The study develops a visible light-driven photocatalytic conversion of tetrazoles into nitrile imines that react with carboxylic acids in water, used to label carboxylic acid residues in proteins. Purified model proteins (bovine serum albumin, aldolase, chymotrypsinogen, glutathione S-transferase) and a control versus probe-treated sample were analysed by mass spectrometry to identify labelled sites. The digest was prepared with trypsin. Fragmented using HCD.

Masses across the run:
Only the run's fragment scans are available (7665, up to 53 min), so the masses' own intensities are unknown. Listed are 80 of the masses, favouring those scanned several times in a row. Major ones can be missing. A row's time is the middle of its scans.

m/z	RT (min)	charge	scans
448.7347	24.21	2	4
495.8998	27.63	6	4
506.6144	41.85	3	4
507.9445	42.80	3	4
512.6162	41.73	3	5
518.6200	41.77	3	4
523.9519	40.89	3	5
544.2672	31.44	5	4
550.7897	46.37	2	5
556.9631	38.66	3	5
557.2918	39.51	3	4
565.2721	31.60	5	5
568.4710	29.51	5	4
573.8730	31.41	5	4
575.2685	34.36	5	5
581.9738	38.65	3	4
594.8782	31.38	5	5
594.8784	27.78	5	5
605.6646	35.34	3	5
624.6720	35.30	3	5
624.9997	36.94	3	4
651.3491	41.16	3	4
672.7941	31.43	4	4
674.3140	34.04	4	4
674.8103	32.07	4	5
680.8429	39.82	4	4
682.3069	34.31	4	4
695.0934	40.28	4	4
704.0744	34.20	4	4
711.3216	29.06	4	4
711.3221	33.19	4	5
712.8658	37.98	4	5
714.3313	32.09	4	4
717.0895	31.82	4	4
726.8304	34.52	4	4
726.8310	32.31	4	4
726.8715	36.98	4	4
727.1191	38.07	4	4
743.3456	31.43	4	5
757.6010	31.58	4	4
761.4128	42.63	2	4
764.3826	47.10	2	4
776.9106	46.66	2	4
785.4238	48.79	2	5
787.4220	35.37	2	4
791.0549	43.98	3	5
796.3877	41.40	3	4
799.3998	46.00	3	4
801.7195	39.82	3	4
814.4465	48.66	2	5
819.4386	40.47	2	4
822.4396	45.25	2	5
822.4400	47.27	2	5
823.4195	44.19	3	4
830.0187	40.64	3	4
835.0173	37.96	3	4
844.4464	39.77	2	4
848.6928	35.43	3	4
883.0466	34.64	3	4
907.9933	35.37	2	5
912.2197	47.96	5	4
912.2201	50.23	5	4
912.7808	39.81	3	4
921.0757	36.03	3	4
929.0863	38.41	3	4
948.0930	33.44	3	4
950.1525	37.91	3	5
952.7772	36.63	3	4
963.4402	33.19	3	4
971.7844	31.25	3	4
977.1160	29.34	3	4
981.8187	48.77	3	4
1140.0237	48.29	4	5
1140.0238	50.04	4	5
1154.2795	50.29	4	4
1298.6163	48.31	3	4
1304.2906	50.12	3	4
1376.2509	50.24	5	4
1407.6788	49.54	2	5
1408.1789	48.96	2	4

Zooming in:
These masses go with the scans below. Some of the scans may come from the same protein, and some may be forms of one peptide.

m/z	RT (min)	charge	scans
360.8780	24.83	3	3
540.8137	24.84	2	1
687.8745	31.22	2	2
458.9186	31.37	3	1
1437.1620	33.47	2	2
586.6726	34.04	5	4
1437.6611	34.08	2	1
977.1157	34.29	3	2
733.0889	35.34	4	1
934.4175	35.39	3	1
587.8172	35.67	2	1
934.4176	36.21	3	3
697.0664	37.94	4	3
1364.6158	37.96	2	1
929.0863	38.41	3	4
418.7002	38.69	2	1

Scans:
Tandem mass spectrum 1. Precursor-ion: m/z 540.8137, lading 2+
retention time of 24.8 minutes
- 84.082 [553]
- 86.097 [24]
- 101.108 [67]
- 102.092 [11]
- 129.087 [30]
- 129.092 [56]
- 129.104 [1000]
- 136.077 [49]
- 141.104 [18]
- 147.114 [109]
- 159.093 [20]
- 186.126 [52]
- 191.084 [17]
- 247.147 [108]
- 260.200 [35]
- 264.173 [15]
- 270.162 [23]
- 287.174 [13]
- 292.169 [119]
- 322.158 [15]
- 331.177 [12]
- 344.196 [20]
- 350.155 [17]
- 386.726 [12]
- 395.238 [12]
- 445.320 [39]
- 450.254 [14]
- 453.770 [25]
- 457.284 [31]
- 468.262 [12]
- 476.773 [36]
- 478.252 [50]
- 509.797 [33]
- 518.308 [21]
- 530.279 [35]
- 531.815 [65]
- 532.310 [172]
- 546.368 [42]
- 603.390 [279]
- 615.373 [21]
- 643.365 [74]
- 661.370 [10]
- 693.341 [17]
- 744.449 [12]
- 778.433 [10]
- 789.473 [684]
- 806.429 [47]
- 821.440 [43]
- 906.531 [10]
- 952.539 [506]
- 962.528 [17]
Best hit: KYWGTK(cam)IK (75%)
Source protein: Chymotrypsinogen A (P00766, Bos taurus), if the peptide is right
Peak assignments: immonium K-NH3 = 84.082; immonium L/I = 86.097; a1 = 101.108; y1-H2O = 129.104; immonium Y = 136.077; y1 = 147.114; immonium W = 159.093; y2 = 260.200; a2 = 264.173; internal-TK(cam) = 287.174; b2 = 292.169; internal-YW-CO = 322.158; internal-GTK(cam) = 344.196; internal-YW = 350.155; y6-NH3 2+ = 386.726; y6 2+ = 395.238; y3 = 445.320; a3 = 450.254; internal-GTK(cam)I = 457.284; y7-NH3 2+ = 468.262; y7 2+ = 476.773; b3 = 478.252; internal-WGTK(cam) = 530.279; precursor-H2O 2+ = 531.815; precursor-NH3 2+ = 532.310; y4 = 546.368; y5 = 603.390; y6 = 789.473; b6 = 821.440; y7 = 952.539

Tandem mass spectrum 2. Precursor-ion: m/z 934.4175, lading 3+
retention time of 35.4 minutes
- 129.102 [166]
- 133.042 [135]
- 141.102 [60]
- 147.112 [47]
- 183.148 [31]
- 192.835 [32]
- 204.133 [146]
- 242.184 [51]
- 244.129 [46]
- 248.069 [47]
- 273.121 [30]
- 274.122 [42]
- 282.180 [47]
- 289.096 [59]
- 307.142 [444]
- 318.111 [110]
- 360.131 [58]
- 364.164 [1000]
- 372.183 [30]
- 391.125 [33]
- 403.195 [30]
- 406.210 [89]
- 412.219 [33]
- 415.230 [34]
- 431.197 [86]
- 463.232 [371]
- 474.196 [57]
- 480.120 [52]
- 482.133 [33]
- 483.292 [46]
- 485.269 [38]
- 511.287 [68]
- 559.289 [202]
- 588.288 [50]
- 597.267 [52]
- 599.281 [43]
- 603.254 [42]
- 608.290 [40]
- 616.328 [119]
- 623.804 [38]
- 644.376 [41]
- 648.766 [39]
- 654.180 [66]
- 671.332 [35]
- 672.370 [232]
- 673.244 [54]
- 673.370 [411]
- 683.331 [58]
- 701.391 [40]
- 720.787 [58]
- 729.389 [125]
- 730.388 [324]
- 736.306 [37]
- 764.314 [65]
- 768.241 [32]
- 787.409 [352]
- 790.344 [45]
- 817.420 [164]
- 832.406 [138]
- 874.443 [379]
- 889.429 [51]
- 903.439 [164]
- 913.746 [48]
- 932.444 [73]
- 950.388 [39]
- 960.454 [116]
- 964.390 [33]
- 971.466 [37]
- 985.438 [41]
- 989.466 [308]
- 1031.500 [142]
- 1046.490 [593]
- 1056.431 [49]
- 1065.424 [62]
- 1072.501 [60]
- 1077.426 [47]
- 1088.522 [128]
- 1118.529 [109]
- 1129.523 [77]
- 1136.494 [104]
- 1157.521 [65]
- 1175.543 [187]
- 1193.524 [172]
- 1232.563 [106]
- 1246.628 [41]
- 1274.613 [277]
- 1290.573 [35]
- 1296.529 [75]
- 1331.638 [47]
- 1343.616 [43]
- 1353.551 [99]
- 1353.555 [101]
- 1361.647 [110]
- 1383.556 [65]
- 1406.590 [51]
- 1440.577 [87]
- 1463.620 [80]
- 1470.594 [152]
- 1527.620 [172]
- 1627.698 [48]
Best hit: unknown

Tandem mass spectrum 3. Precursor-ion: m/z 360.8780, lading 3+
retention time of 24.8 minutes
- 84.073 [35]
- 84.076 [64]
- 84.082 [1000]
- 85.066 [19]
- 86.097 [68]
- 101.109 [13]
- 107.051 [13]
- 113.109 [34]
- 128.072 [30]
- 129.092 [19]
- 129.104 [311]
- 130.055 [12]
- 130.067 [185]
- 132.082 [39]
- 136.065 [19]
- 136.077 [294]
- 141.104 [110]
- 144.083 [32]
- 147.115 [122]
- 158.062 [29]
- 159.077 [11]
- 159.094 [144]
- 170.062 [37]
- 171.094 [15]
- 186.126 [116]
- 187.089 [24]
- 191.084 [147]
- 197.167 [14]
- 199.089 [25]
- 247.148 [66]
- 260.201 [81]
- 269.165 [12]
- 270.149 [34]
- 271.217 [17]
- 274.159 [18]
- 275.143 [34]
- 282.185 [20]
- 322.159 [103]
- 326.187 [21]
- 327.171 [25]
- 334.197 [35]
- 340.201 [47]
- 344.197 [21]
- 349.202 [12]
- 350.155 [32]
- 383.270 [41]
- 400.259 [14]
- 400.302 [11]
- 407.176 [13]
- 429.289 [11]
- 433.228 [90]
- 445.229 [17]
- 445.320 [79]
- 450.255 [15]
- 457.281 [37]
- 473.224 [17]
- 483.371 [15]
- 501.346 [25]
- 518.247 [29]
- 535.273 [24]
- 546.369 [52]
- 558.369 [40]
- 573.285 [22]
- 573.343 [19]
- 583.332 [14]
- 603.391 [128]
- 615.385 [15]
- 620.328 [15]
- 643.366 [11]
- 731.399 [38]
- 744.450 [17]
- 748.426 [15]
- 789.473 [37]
Best hit: KYWGTK(cam)IK (90%)
Source protein: Chymotrypsinogen A (P00766, Bos taurus)
Peak assignments: immonium K-NH3 = 84.082; immonium L/I = 86.097; a1 = 101.109; y1-H2O = 129.104; immonium Y = 136.077; y1 = 147.115; immonium W = 159.094; y2 = 260.201; b2-H2O = 274.159; b2-NH3 = 275.143; internal-GTK(cam)-H2O = 326.187; internal-GTK(cam) = 344.197; internal-TK(cam)I = 400.259; internal-YWG = 407.176; y3 = 445.320; a3 = 450.255; internal-GTK(cam)I = 457.281; b4-NH3 = 518.247; b4 = 535.273; y4 = 546.369; y5 = 603.391; y6 = 789.473

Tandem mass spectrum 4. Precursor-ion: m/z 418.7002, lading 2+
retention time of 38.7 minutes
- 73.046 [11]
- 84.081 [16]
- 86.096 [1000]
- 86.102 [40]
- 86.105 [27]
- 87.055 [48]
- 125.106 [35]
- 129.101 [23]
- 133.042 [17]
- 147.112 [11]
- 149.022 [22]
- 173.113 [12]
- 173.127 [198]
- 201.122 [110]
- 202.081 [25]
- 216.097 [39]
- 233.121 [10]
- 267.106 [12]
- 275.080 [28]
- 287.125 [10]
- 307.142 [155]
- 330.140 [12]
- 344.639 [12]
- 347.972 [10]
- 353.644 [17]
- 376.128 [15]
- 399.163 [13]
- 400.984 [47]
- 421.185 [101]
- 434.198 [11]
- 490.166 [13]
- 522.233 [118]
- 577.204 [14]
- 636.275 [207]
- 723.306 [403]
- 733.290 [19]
Best hit: LSNTNC(cam)K (99%)
Source protein: Chymotrypsinogen A (P00766, Bos taurus)
Peak assignments: immonium K-NH3 = 84.081; immonium L/I = 86.096; immonium N = 87.055; y1-H2O = 129.101; immonium C(cam) = 133.042; y1 = 147.112; a2 = 173.127; b2 = 201.122; internal-SN = 202.081; internal-NT = 216.097; internal-NC(cam) = 275.080; y2 = 307.142; internal-NTN = 330.140; y6-NH3 2+ = 353.644; internal-TNC(cam) = 376.128; y3 = 421.185; internal-NTNC(cam) = 490.166; y4 = 522.233; y5 = 636.275; y6 = 723.306

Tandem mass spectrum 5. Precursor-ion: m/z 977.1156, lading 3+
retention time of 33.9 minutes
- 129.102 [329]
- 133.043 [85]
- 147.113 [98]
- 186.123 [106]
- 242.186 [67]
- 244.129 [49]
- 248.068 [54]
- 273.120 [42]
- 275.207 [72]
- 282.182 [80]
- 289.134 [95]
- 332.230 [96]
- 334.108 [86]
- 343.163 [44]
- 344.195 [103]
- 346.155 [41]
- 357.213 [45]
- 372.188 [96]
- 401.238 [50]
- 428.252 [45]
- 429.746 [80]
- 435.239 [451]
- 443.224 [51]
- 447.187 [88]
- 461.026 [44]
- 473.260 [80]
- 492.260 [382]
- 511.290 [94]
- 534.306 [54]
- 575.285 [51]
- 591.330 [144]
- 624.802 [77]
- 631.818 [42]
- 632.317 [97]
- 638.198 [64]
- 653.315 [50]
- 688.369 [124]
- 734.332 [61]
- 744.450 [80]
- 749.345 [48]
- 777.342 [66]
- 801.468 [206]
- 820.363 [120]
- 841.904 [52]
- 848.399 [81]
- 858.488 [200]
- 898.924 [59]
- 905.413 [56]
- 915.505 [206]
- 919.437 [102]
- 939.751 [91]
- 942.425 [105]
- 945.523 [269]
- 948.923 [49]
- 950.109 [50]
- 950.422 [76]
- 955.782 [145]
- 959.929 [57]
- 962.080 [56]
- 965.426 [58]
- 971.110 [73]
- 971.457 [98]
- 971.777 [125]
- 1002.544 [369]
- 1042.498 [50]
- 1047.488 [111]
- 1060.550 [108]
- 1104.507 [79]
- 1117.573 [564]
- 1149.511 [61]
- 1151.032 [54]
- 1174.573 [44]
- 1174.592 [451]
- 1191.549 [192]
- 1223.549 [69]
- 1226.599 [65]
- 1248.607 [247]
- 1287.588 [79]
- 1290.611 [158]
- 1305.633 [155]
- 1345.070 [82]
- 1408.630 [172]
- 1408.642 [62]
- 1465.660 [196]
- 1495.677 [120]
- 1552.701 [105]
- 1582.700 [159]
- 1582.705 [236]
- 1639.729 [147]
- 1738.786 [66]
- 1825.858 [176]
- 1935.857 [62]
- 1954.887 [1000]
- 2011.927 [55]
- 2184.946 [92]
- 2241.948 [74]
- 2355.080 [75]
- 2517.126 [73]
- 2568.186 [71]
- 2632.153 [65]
Best hit: IKDAM(ox)IC(cam)AGASGVSSC(cam)MGDSGGPLVC(cam)K(cam)K (55%); else IKDAM(ox)IC(cam)AGASGVSSC(cam)MGD(cam)SGGPLVC(cam)KK (15%)
The fragments leave the site open.
Source protein: Chymotrypsinogen A (P00766, Bos taurus), if the peptide is right
Peak assignments for the first candidate: y1-H2O = 129.102; immonium C(cam) = 133.043; y1 = 147.113; b2 = 242.186; internal-KD = 244.129; internal-SC(cam) = 248.068; internal-GASG = 273.120; y2 = 332.230; internal-DAM(ox) = 334.108; y5-NH3 2+ = 344.195; internal-C(cam)K(cam) = 346.155; b3 = 357.213; y6 2+ = 401.238; b4 = 428.252; y7 2+ = 429.746; y3 = 492.260; b5-CH4SO = 511.290; b5 = 575.285; y4 = 591.330; y12 2+ = 653.315; b6 = 688.369; y6 = 801.468; y15 2+ = 820.363; b7 = 848.399; y7 = 858.488; y8 = 915.505; b8 = 919.437; precursor-CH4SO 3+ = 955.782; precursor-H2O 3+ = 971.110; y9 = 1002.544; b10 = 1047.488; y10 = 1117.573; y11 = 1174.592; b12 = 1191.549; b13 = 1290.611; y12 = 1305.633; y27 2+ = 1408.630; y13 = 1465.660; y14 = 1552.701; y15 = 1639.729; y16 = 1738.786; y19-H2O = 1935.857; y22 = 2241.948; y23 = 2355.080

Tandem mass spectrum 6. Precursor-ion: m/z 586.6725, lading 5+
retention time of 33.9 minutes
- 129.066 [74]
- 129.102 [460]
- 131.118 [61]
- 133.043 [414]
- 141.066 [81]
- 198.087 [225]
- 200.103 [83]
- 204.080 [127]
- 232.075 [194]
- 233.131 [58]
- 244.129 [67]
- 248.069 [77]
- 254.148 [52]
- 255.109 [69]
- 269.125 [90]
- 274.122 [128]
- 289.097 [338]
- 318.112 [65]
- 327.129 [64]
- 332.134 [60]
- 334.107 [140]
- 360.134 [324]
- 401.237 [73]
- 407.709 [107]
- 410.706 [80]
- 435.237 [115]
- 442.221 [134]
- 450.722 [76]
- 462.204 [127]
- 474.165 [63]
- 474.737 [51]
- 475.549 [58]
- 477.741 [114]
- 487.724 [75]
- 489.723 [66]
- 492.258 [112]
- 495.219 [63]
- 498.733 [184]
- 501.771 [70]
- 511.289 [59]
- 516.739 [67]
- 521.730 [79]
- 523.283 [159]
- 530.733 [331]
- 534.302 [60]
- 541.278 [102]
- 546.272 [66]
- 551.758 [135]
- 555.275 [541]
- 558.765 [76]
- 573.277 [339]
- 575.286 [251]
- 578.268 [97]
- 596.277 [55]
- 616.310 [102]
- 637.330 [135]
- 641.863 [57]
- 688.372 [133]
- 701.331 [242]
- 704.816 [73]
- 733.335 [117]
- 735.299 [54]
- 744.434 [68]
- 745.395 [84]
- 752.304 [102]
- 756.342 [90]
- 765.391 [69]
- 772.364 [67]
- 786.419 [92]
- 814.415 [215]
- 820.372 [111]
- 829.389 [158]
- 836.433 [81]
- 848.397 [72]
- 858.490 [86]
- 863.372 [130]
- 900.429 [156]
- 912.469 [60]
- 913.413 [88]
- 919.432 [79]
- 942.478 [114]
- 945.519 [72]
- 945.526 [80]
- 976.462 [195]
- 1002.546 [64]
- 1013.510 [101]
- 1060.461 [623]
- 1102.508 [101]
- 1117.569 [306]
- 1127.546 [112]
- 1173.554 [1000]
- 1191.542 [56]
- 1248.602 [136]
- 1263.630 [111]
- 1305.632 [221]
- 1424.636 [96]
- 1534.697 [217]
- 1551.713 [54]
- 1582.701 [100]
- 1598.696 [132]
Best hit: IKDAM(ox)IC(cam)AGASGVSSC(cam)MGD(cam)SGGPLVC(cam)KK (40%); else IKDAM(ox)IC(cam)AGASGVSSC(cam)M(cam)GDSGGPLVC(cam)KK (15%); else IKDAM(ox)IC(cam)AGASGVSSC(cam)MGDSGGPLVC(cam)K(cam)K (10%)
The fragments leave the site open.
Source protein: Chymotrypsinogen A (P00766, Bos taurus), if the peptide is right
Peak assignments for the first candidate: y1-H2O = 129.102; immonium C(cam) = 133.043; internal-AGA = 200.103; internal-SGV = 244.129; internal-C(cam)AG = 289.097; internal-DAM(ox) = 334.107; internal-C(cam)AGA = 360.134; y7 2+ = 401.237; y3 = 435.237; internal-KDAM(ox) = 462.204; b5-CH4SO = 511.289; y4 = 534.302; b11-H2O 2+ = 558.765; b5 = 575.286; b12 2+ = 596.277; b6 = 688.372; y13 2+ = 733.335; y6 = 744.434; y15 2+ = 820.372; b7 = 848.397; y8 = 858.490; b8 = 919.432; y9 = 945.519; b9 = 976.462; y10 = 1117.569; b12-CH4SO = 1127.546; b12-H2O = 1173.554; b12 = 1191.542; y12 = 1305.632; y14-H2O = 1534.697

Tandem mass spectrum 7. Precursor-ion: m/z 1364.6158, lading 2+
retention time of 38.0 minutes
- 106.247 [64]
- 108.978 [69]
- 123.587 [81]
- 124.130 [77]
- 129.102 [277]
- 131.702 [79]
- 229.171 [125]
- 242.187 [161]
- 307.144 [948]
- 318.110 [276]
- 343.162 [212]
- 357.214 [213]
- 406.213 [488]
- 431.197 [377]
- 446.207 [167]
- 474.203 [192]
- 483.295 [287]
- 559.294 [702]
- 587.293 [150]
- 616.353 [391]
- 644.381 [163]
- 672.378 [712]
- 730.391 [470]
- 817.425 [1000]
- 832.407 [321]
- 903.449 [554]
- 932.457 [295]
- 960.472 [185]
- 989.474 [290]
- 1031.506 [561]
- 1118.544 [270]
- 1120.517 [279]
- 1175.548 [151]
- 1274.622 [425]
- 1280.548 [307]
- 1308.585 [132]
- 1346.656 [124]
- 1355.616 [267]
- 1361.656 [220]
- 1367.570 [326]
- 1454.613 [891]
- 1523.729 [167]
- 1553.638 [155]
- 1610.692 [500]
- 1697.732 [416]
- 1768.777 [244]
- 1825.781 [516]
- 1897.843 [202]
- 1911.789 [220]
Best hit: IKDAMIC(cam)AGASGVSSC(cam)MGDSGGPLVC(cam)K (99%)
Source protein: Chymotrypsinogen A (P00766, Bos taurus)
Peak assignments: y1-H2O = 129.102; b2 = 242.187; y2 = 307.144; internal-DAM = 318.110; b3 = 357.214; y3 = 406.213; internal-DAMI = 431.197; internal-KDAM = 446.207; b5 = 559.294; y5 = 616.353; a6 = 644.381; b6 = 672.378; y7 = 730.391; y8 = 817.425; b7 = 832.407; b8 = 903.449; y9 = 932.457; b9 = 960.472; y10 = 989.474; b10 = 1031.506; b11 = 1118.544; y11 = 1120.517; b12 = 1175.548; b13 = 1274.622; y12 = 1280.548; precursor-H2O 2+ = 1355.616; b14 = 1361.656; y13 = 1367.570; y14 = 1454.613; y16 = 1610.692; y17 = 1697.732; y18 = 1768.777; y19 = 1825.781; b19 = 1911.789

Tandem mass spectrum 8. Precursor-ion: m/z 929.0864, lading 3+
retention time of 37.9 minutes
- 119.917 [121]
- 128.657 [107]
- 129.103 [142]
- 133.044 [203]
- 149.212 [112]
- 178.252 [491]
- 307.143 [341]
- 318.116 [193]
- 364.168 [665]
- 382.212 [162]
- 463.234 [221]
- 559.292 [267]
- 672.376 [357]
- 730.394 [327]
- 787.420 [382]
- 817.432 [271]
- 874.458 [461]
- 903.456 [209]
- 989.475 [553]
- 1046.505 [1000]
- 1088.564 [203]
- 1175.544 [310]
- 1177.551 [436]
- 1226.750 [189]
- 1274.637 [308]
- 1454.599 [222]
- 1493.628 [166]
Best hit: none found

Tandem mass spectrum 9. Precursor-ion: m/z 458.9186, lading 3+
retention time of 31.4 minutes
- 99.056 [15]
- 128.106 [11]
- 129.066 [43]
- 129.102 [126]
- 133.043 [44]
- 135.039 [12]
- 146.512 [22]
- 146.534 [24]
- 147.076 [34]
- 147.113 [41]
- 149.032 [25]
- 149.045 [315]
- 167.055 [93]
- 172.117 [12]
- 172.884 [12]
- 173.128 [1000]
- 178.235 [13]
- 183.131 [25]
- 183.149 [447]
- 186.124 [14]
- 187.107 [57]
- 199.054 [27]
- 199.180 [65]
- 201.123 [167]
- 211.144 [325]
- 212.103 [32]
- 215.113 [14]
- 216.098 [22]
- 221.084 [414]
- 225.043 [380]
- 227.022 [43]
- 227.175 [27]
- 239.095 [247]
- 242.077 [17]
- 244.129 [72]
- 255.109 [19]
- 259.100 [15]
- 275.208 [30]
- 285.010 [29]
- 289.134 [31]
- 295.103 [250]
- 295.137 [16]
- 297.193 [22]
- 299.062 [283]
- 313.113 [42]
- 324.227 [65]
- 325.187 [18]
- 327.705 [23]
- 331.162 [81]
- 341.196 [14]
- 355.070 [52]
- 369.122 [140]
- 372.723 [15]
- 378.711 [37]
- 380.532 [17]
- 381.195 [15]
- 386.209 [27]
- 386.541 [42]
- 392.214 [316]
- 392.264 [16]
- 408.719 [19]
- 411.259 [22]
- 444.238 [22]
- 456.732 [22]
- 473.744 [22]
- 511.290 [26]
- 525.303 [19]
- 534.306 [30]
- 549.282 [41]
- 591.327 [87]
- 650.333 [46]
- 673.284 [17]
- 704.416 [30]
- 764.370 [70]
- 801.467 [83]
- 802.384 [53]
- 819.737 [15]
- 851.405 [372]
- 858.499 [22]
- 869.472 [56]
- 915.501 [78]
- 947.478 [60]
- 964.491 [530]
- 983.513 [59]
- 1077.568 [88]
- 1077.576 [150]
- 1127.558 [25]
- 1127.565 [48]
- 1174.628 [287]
Best hit: SLPLLSNTNC(cam)KK (99%)
Source protein: Chymotrypsinogen A (P00766, Bos taurus)
Peak assignments: y1-H2O = 129.102; immonium C(cam) = 133.043; y1 = 147.113; a2 = 173.128; b2 = 201.123; y2 = 275.208; internal-LPL = 324.227; y10 3+ = 392.214; b4 = 411.259; y8-H2O 2+ = 473.744; internal-PLLSN = 525.303; y4 = 549.282; y5 = 650.333; y6 = 764.370; y7 = 851.405; y8 = 964.491; y9 = 1077.568; y10 = 1174.628

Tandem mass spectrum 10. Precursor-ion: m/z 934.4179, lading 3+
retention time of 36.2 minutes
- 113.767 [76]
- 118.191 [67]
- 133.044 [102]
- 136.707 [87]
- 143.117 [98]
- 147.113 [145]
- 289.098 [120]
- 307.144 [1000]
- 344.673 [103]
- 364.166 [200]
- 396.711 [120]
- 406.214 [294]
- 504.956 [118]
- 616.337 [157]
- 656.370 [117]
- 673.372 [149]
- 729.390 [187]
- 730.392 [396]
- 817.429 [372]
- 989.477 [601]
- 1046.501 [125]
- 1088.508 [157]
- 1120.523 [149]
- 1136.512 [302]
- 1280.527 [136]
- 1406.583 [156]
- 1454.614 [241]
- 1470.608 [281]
Best hit: (cam)-IKDAMIC(cam)AGASGVSSC(cam)M(ox)GDSGGPLVC(cam)K (30%); else IK(cam)DAMIC(cam)AGASGVSSC(cam)M(ox)GDSGGPLVC(cam)K (25%); else IKD(cam)AMIC(cam)AGASGVSSC(cam)M(ox)GDSGGPLVC(cam)K (15%)
The fragments leave the site open.
Source protein: Chymotrypsinogen A (P00766, Bos taurus), if the peptide is right
Peak assignments for the first candidate: immonium C(cam) = 133.044; a1 = 143.117; y1 = 147.113; internal-C(cam)AG = 289.098; y2 = 307.144; y3 = 406.214; y6 = 673.372; b6 = 729.390; y7 = 730.392; y8 = 817.429; y10 = 989.477; y11 = 1136.512; y14 = 1470.608

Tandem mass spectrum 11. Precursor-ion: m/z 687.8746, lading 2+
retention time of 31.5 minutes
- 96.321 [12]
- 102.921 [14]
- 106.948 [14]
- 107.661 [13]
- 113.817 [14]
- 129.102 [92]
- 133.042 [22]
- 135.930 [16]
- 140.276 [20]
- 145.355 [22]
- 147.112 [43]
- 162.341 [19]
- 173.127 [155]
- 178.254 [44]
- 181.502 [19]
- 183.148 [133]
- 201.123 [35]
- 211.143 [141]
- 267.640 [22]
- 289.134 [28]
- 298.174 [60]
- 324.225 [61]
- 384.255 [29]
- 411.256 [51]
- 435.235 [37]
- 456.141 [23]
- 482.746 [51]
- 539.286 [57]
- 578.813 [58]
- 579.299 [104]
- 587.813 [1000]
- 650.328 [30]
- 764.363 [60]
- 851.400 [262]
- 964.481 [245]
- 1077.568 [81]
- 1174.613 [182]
Same neutral mass as scan 9, in a different charge state and at about the same time. The peaks in common include that scan's b4, y1, y5, y6, y7, y8, y9 and y10.
Best hit: SLPLLSNTNC(cam)KK (99%)
Source protein: Chymotrypsinogen A (P00766, Bos taurus)
Peak assignments: y1-H2O = 129.102; immonium C(cam) = 133.042; y1 = 147.112; a2 = 173.127; internal-LP-CO = 183.148; b2 = 201.123; internal-LP = 211.143; b3 = 298.174; internal-LPL = 324.225; b4 = 411.256; y3 = 435.235; y8 2+ = 482.746; y9 2+ = 539.286; y10-H2O 2+ = 578.813; y10-NH3 2+ = 579.299; y10 2+ = 587.813; y5 = 650.328; y6 = 764.363; y7 = 851.400; y8 = 964.481; y9 = 1077.568; y10 = 1174.613

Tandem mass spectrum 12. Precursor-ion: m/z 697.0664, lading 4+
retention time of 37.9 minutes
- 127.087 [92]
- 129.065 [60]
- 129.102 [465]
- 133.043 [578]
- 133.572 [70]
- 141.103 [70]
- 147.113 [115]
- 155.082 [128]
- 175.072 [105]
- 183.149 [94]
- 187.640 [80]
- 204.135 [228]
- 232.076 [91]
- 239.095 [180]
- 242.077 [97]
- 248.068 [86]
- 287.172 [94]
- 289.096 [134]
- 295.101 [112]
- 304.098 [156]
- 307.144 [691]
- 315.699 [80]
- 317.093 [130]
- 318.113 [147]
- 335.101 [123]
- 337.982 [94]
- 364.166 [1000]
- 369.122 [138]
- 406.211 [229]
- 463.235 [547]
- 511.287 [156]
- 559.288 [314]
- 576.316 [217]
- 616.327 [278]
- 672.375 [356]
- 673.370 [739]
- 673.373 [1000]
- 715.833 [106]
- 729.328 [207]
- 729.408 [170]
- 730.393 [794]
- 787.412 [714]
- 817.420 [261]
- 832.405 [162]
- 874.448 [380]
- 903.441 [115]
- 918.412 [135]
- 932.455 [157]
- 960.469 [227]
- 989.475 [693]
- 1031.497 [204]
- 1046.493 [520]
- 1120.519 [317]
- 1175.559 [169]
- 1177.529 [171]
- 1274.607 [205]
Best hit: none found

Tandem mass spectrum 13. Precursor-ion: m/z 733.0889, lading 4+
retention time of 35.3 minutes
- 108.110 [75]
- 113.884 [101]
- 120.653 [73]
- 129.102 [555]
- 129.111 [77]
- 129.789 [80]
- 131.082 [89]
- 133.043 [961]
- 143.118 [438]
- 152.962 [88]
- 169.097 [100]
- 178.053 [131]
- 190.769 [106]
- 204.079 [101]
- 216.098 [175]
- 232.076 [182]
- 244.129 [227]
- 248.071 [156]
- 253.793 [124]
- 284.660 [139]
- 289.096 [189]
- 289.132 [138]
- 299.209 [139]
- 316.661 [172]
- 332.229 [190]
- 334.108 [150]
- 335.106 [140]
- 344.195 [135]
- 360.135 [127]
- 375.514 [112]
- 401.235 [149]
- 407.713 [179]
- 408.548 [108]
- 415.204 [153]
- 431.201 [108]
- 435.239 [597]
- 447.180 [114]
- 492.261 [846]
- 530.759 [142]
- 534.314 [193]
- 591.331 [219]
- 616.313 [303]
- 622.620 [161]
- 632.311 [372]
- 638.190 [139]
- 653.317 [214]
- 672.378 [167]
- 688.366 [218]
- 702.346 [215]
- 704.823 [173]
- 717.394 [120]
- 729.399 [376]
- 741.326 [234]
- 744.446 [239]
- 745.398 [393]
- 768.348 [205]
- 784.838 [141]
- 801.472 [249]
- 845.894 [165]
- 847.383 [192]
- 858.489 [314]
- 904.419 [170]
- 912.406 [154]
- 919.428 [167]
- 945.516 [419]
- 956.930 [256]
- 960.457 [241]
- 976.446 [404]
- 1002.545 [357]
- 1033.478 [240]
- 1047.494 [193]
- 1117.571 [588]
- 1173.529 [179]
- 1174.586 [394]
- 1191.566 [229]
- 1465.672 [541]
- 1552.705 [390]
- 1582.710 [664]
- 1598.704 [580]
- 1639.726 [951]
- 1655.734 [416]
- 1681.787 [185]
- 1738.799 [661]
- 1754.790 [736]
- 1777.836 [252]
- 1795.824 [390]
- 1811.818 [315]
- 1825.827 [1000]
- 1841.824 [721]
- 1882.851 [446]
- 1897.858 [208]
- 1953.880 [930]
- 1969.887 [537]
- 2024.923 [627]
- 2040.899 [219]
Best hit: IK(cam)DAM(ox)IC(cam)AGASGVSSC(cam)MGDSGGPLVC(cam)KK (40%); else (cam)-IKDAM(ox)IC(cam)AGASGVSSC(cam)MGDSGGPLVC(cam)KK (25%)
The fragments leave the site open.
Source protein: Chymotrypsinogen A (P00766, Bos taurus), if the peptide is right
Peak assignments for the first candidate: y1-H2O = 129.102; immonium C(cam) = 133.043; internal-GAS = 216.098; internal-SGV = 244.129; internal-C(cam)AG = 289.096; b2 = 299.209; b5 2+ = 316.661; internal-DAM(ox) = 334.108; internal-SSC(cam) = 335.106; internal-C(cam)AGA = 360.135; y7 2+ = 401.235; y3 = 435.239; y4 = 534.314; b5 = 632.311; y13 2+ = 704.823; a6 = 717.394; y6 = 744.446; b6 = 745.398; y7 = 801.472; y8 = 858.489; y18-H2O 2+ = 904.419; y9 = 945.516; b8 = 976.446; b9 = 1033.478; y11 = 1117.571; b11-H2O = 1173.529; b11 = 1191.566; y15 = 1582.710; y16 = 1681.787; y17 = 1738.799; y18 = 1825.827; y20 = 1953.880; y21 = 2024.923

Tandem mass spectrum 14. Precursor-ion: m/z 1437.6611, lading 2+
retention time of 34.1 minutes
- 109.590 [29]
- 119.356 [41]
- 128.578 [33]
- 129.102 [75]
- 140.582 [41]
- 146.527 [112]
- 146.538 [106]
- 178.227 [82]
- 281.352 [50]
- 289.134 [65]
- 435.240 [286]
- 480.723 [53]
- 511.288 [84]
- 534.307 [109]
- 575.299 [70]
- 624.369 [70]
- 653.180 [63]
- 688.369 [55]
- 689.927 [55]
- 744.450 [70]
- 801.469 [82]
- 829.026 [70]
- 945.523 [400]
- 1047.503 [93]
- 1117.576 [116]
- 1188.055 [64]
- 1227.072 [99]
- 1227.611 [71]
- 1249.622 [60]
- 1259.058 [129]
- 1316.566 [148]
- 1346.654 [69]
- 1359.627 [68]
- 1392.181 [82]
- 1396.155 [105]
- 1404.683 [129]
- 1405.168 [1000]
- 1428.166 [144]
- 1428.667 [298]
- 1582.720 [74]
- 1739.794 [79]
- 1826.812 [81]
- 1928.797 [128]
Best hit: IKDAM(ox)IC(cam)AGASGVSSC(cam)MGDSGGPLVC(cam)KK at M+2 (90%)
Source protein: Chymotrypsinogen A (P00766, Bos taurus)
Peak assignments: y1-H2O = 129.102; y3 = 435.240; b5-CH4SO = 511.288; y4 = 534.307; b6 = 688.369; y6 = 744.450; y7 = 801.469; y9 = 945.523; b10 = 1047.503; y11 = 1117.576; b14-H2O = 1359.627; precursor-NH3 2+ = 1428.166; precursor-NH3 2+ iso1 = 1428.667; y15 = 1582.720

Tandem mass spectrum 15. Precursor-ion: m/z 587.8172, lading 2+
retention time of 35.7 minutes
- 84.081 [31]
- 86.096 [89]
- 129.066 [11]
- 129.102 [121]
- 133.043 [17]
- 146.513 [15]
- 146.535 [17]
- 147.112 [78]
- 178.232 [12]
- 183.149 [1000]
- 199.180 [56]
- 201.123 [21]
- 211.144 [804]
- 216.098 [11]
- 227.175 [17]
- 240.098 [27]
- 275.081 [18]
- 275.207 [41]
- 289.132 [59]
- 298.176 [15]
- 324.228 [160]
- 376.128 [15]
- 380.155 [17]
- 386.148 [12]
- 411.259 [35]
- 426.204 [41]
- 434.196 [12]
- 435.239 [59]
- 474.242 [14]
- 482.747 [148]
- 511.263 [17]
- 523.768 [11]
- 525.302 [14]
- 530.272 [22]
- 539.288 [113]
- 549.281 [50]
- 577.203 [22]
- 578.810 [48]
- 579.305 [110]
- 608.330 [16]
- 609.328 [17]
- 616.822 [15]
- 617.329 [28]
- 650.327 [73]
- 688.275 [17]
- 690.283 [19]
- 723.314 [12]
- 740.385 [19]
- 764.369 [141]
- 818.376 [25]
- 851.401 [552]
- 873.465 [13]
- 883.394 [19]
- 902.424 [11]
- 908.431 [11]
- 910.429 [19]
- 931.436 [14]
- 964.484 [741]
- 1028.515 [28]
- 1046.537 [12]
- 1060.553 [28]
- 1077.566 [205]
Compared with scan 9, the neutral mass is about 200.11 Da lighter. Shared peaks include scan 9's y1, y2, y4, y5, y6, y7, y8 and y9. Shifted by that mass: that scan's b4 to 211.144 (b2 here).
Best hit: PLLSNTNC(cam)KK (99%)
Source protein: Chymotrypsinogen A (P00766, Bos taurus)
Peak assignments: immonium K-NH3 = 84.081; immonium L/I = 86.096; y1-H2O = 129.102; immonium C(cam) = 133.043; y1 = 147.112; a2 = 183.149; internal-LL-CO = 199.180; internal-LS = 201.123; b2 = 211.144; internal-NT = 216.098; internal-LL = 227.175; internal-NC(cam) = 275.081; y2 = 275.207; internal-C(cam)K = 289.132; b3 = 324.228; internal-TNC(cam) = 376.128; b4 = 411.259; y7 2+ = 426.204; y3 = 435.239; y8 2+ = 482.747; b5 = 525.302; y9 2+ = 539.288; y4 = 549.281; precursor-H2O 2+ = 578.810; precursor-NH3 2+ = 579.305; b6-NH3 = 609.328; y5 = 650.327; b7 = 740.385; y6 = 764.369; y7 = 851.401; b8-NH3 = 883.394; y8 = 964.484; b9 = 1028.515; y9-NH3 = 1060.553; y9 = 1077.566

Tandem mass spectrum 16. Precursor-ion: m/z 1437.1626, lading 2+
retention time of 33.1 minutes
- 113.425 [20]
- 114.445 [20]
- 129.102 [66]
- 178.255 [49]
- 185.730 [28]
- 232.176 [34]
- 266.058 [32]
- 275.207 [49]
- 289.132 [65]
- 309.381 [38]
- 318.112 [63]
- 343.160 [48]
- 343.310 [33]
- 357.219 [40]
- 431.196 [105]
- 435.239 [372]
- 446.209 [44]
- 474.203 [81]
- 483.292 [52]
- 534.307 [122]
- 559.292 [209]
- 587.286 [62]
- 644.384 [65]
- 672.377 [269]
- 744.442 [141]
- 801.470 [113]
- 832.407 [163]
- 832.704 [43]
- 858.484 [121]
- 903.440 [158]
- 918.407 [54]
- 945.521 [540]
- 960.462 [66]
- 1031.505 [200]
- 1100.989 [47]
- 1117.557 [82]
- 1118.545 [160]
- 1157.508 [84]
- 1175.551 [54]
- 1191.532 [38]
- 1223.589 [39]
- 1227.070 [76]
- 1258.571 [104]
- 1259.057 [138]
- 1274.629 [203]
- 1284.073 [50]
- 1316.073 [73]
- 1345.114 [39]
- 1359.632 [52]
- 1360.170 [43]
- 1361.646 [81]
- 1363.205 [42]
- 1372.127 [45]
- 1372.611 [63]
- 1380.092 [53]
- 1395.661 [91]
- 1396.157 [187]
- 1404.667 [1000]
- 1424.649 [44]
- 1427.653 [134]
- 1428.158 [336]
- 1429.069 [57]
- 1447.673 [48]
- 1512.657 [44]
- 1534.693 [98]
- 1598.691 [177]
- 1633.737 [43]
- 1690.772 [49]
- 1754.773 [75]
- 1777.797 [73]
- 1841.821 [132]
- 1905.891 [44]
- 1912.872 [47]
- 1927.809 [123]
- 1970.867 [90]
Best hit: IKDAMIC(cam)AGASGVSSC(cam)M(ox)GDSGGPLVC(cam)KK at M+1 (99%)
Source protein: Chymotrypsinogen A (P00766, Bos taurus)
Peak assignments: y1-H2O = 129.102; y2 = 275.207; internal-C(cam)K = 289.132; internal-DAM = 318.112; b3 = 357.219; internal-DAMI = 431.196; y3 = 435.239; internal-KDAM = 446.209; y4 = 534.307; b5 = 559.292; a6 = 644.384; b6 = 672.377; y6 = 744.442; y7 = 801.470; b7 = 832.407; y8 = 858.484; b8 = 903.440; y9 = 945.521; b9 = 960.462; b10 = 1031.505; y22 2+ = 1100.989; y11 = 1117.557; b11 = 1118.545; y23 2+ = 1157.508; b12 = 1175.551; y25 2+ = 1258.571; b13 = 1274.629; y26-CH4SO 2+ = 1284.073; y26 2+ = 1316.073; b14 = 1361.646; y27 2+ = 1380.092; precursor-CH4SO 2+ = 1404.667; y13 = 1424.649; precursor-H2O 2+ = 1427.653; precursor-NH3 2+ = 1428.158; y14-CH4SO = 1447.673; y15-CH4SO = 1534.693; y15 = 1598.691; y17 = 1754.773; y18 = 1841.821; y20-CH4SO = 1905.891; y19 = 1912.872; b19 = 1927.809

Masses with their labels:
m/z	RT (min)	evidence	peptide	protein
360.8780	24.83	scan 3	KYWGTK(cam)IK	Chymotrypsinogen A (P00766)
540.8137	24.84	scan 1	KYWGTK(cam)IK (uncertain)	Chymotrypsinogen A (P00766), if the peptide is right
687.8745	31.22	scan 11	SLPLLSNTNC(cam)KK	Chymotrypsinogen A (P00766)
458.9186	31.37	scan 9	SLPLLSNTNC(cam)KK	Chymotrypsinogen A (P00766)
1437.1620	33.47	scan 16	IKDAMIC(cam)AGASGVSSC(cam)M(ox)GDSGGPLVC(cam)KK at M+1	Chymotrypsinogen A (P00766)
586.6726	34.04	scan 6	IKDAM(ox)IC(cam)AGASGVSSC(cam)MGD(cam)SGGPLVC(cam)KK (only a guess)	Chymotrypsinogen A (P00766), if the peptide is right
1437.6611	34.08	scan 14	IKDAM(ox)IC(cam)AGASGVSSC(cam)MGDSGGPLVC(cam)KK at M+2	Chymotrypsinogen A (P00766)
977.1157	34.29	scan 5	IKDAM(ox)IC(cam)AGASGVSSC(cam)MGDSGGPLVC(cam)K(cam)K (uncertain)	Chymotrypsinogen A (P00766), if the peptide is right
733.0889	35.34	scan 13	IK(cam)DAM(ox)IC(cam)AGASGVSSC(cam)MGDSGGPLVC(cam)KK (only a guess)	Chymotrypsinogen A (P00766), if the peptide is right
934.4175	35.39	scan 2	unassigned	-
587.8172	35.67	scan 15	PLLSNTNC(cam)KK	Chymotrypsinogen A (P00766)
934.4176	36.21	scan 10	(cam)-IKDAMIC(cam)AGASGVSSC(cam)M(ox)GDSGGPLVC(cam)K (only a guess)	Chymotrypsinogen A (P00766), if the peptide is right
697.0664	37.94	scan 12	unassigned	-
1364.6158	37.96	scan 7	IKDAMIC(cam)AGASGVSSC(cam)MGDSGGPLVC(cam)K	Chymotrypsinogen A (P00766)
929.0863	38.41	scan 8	unassigned	-
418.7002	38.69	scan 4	LSNTNC(cam)K	Chymotrypsinogen A (P00766)

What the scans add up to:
- Scans 3, 4, 7, 9, 11, 14, 15 and 16: 6 peptides of Chymotrypsinogen A (P00766, Bos taurus). These scans cover residues 159-203 of its 245 residues. Scans 1, 5, 6, 10 and 13 may belong here too.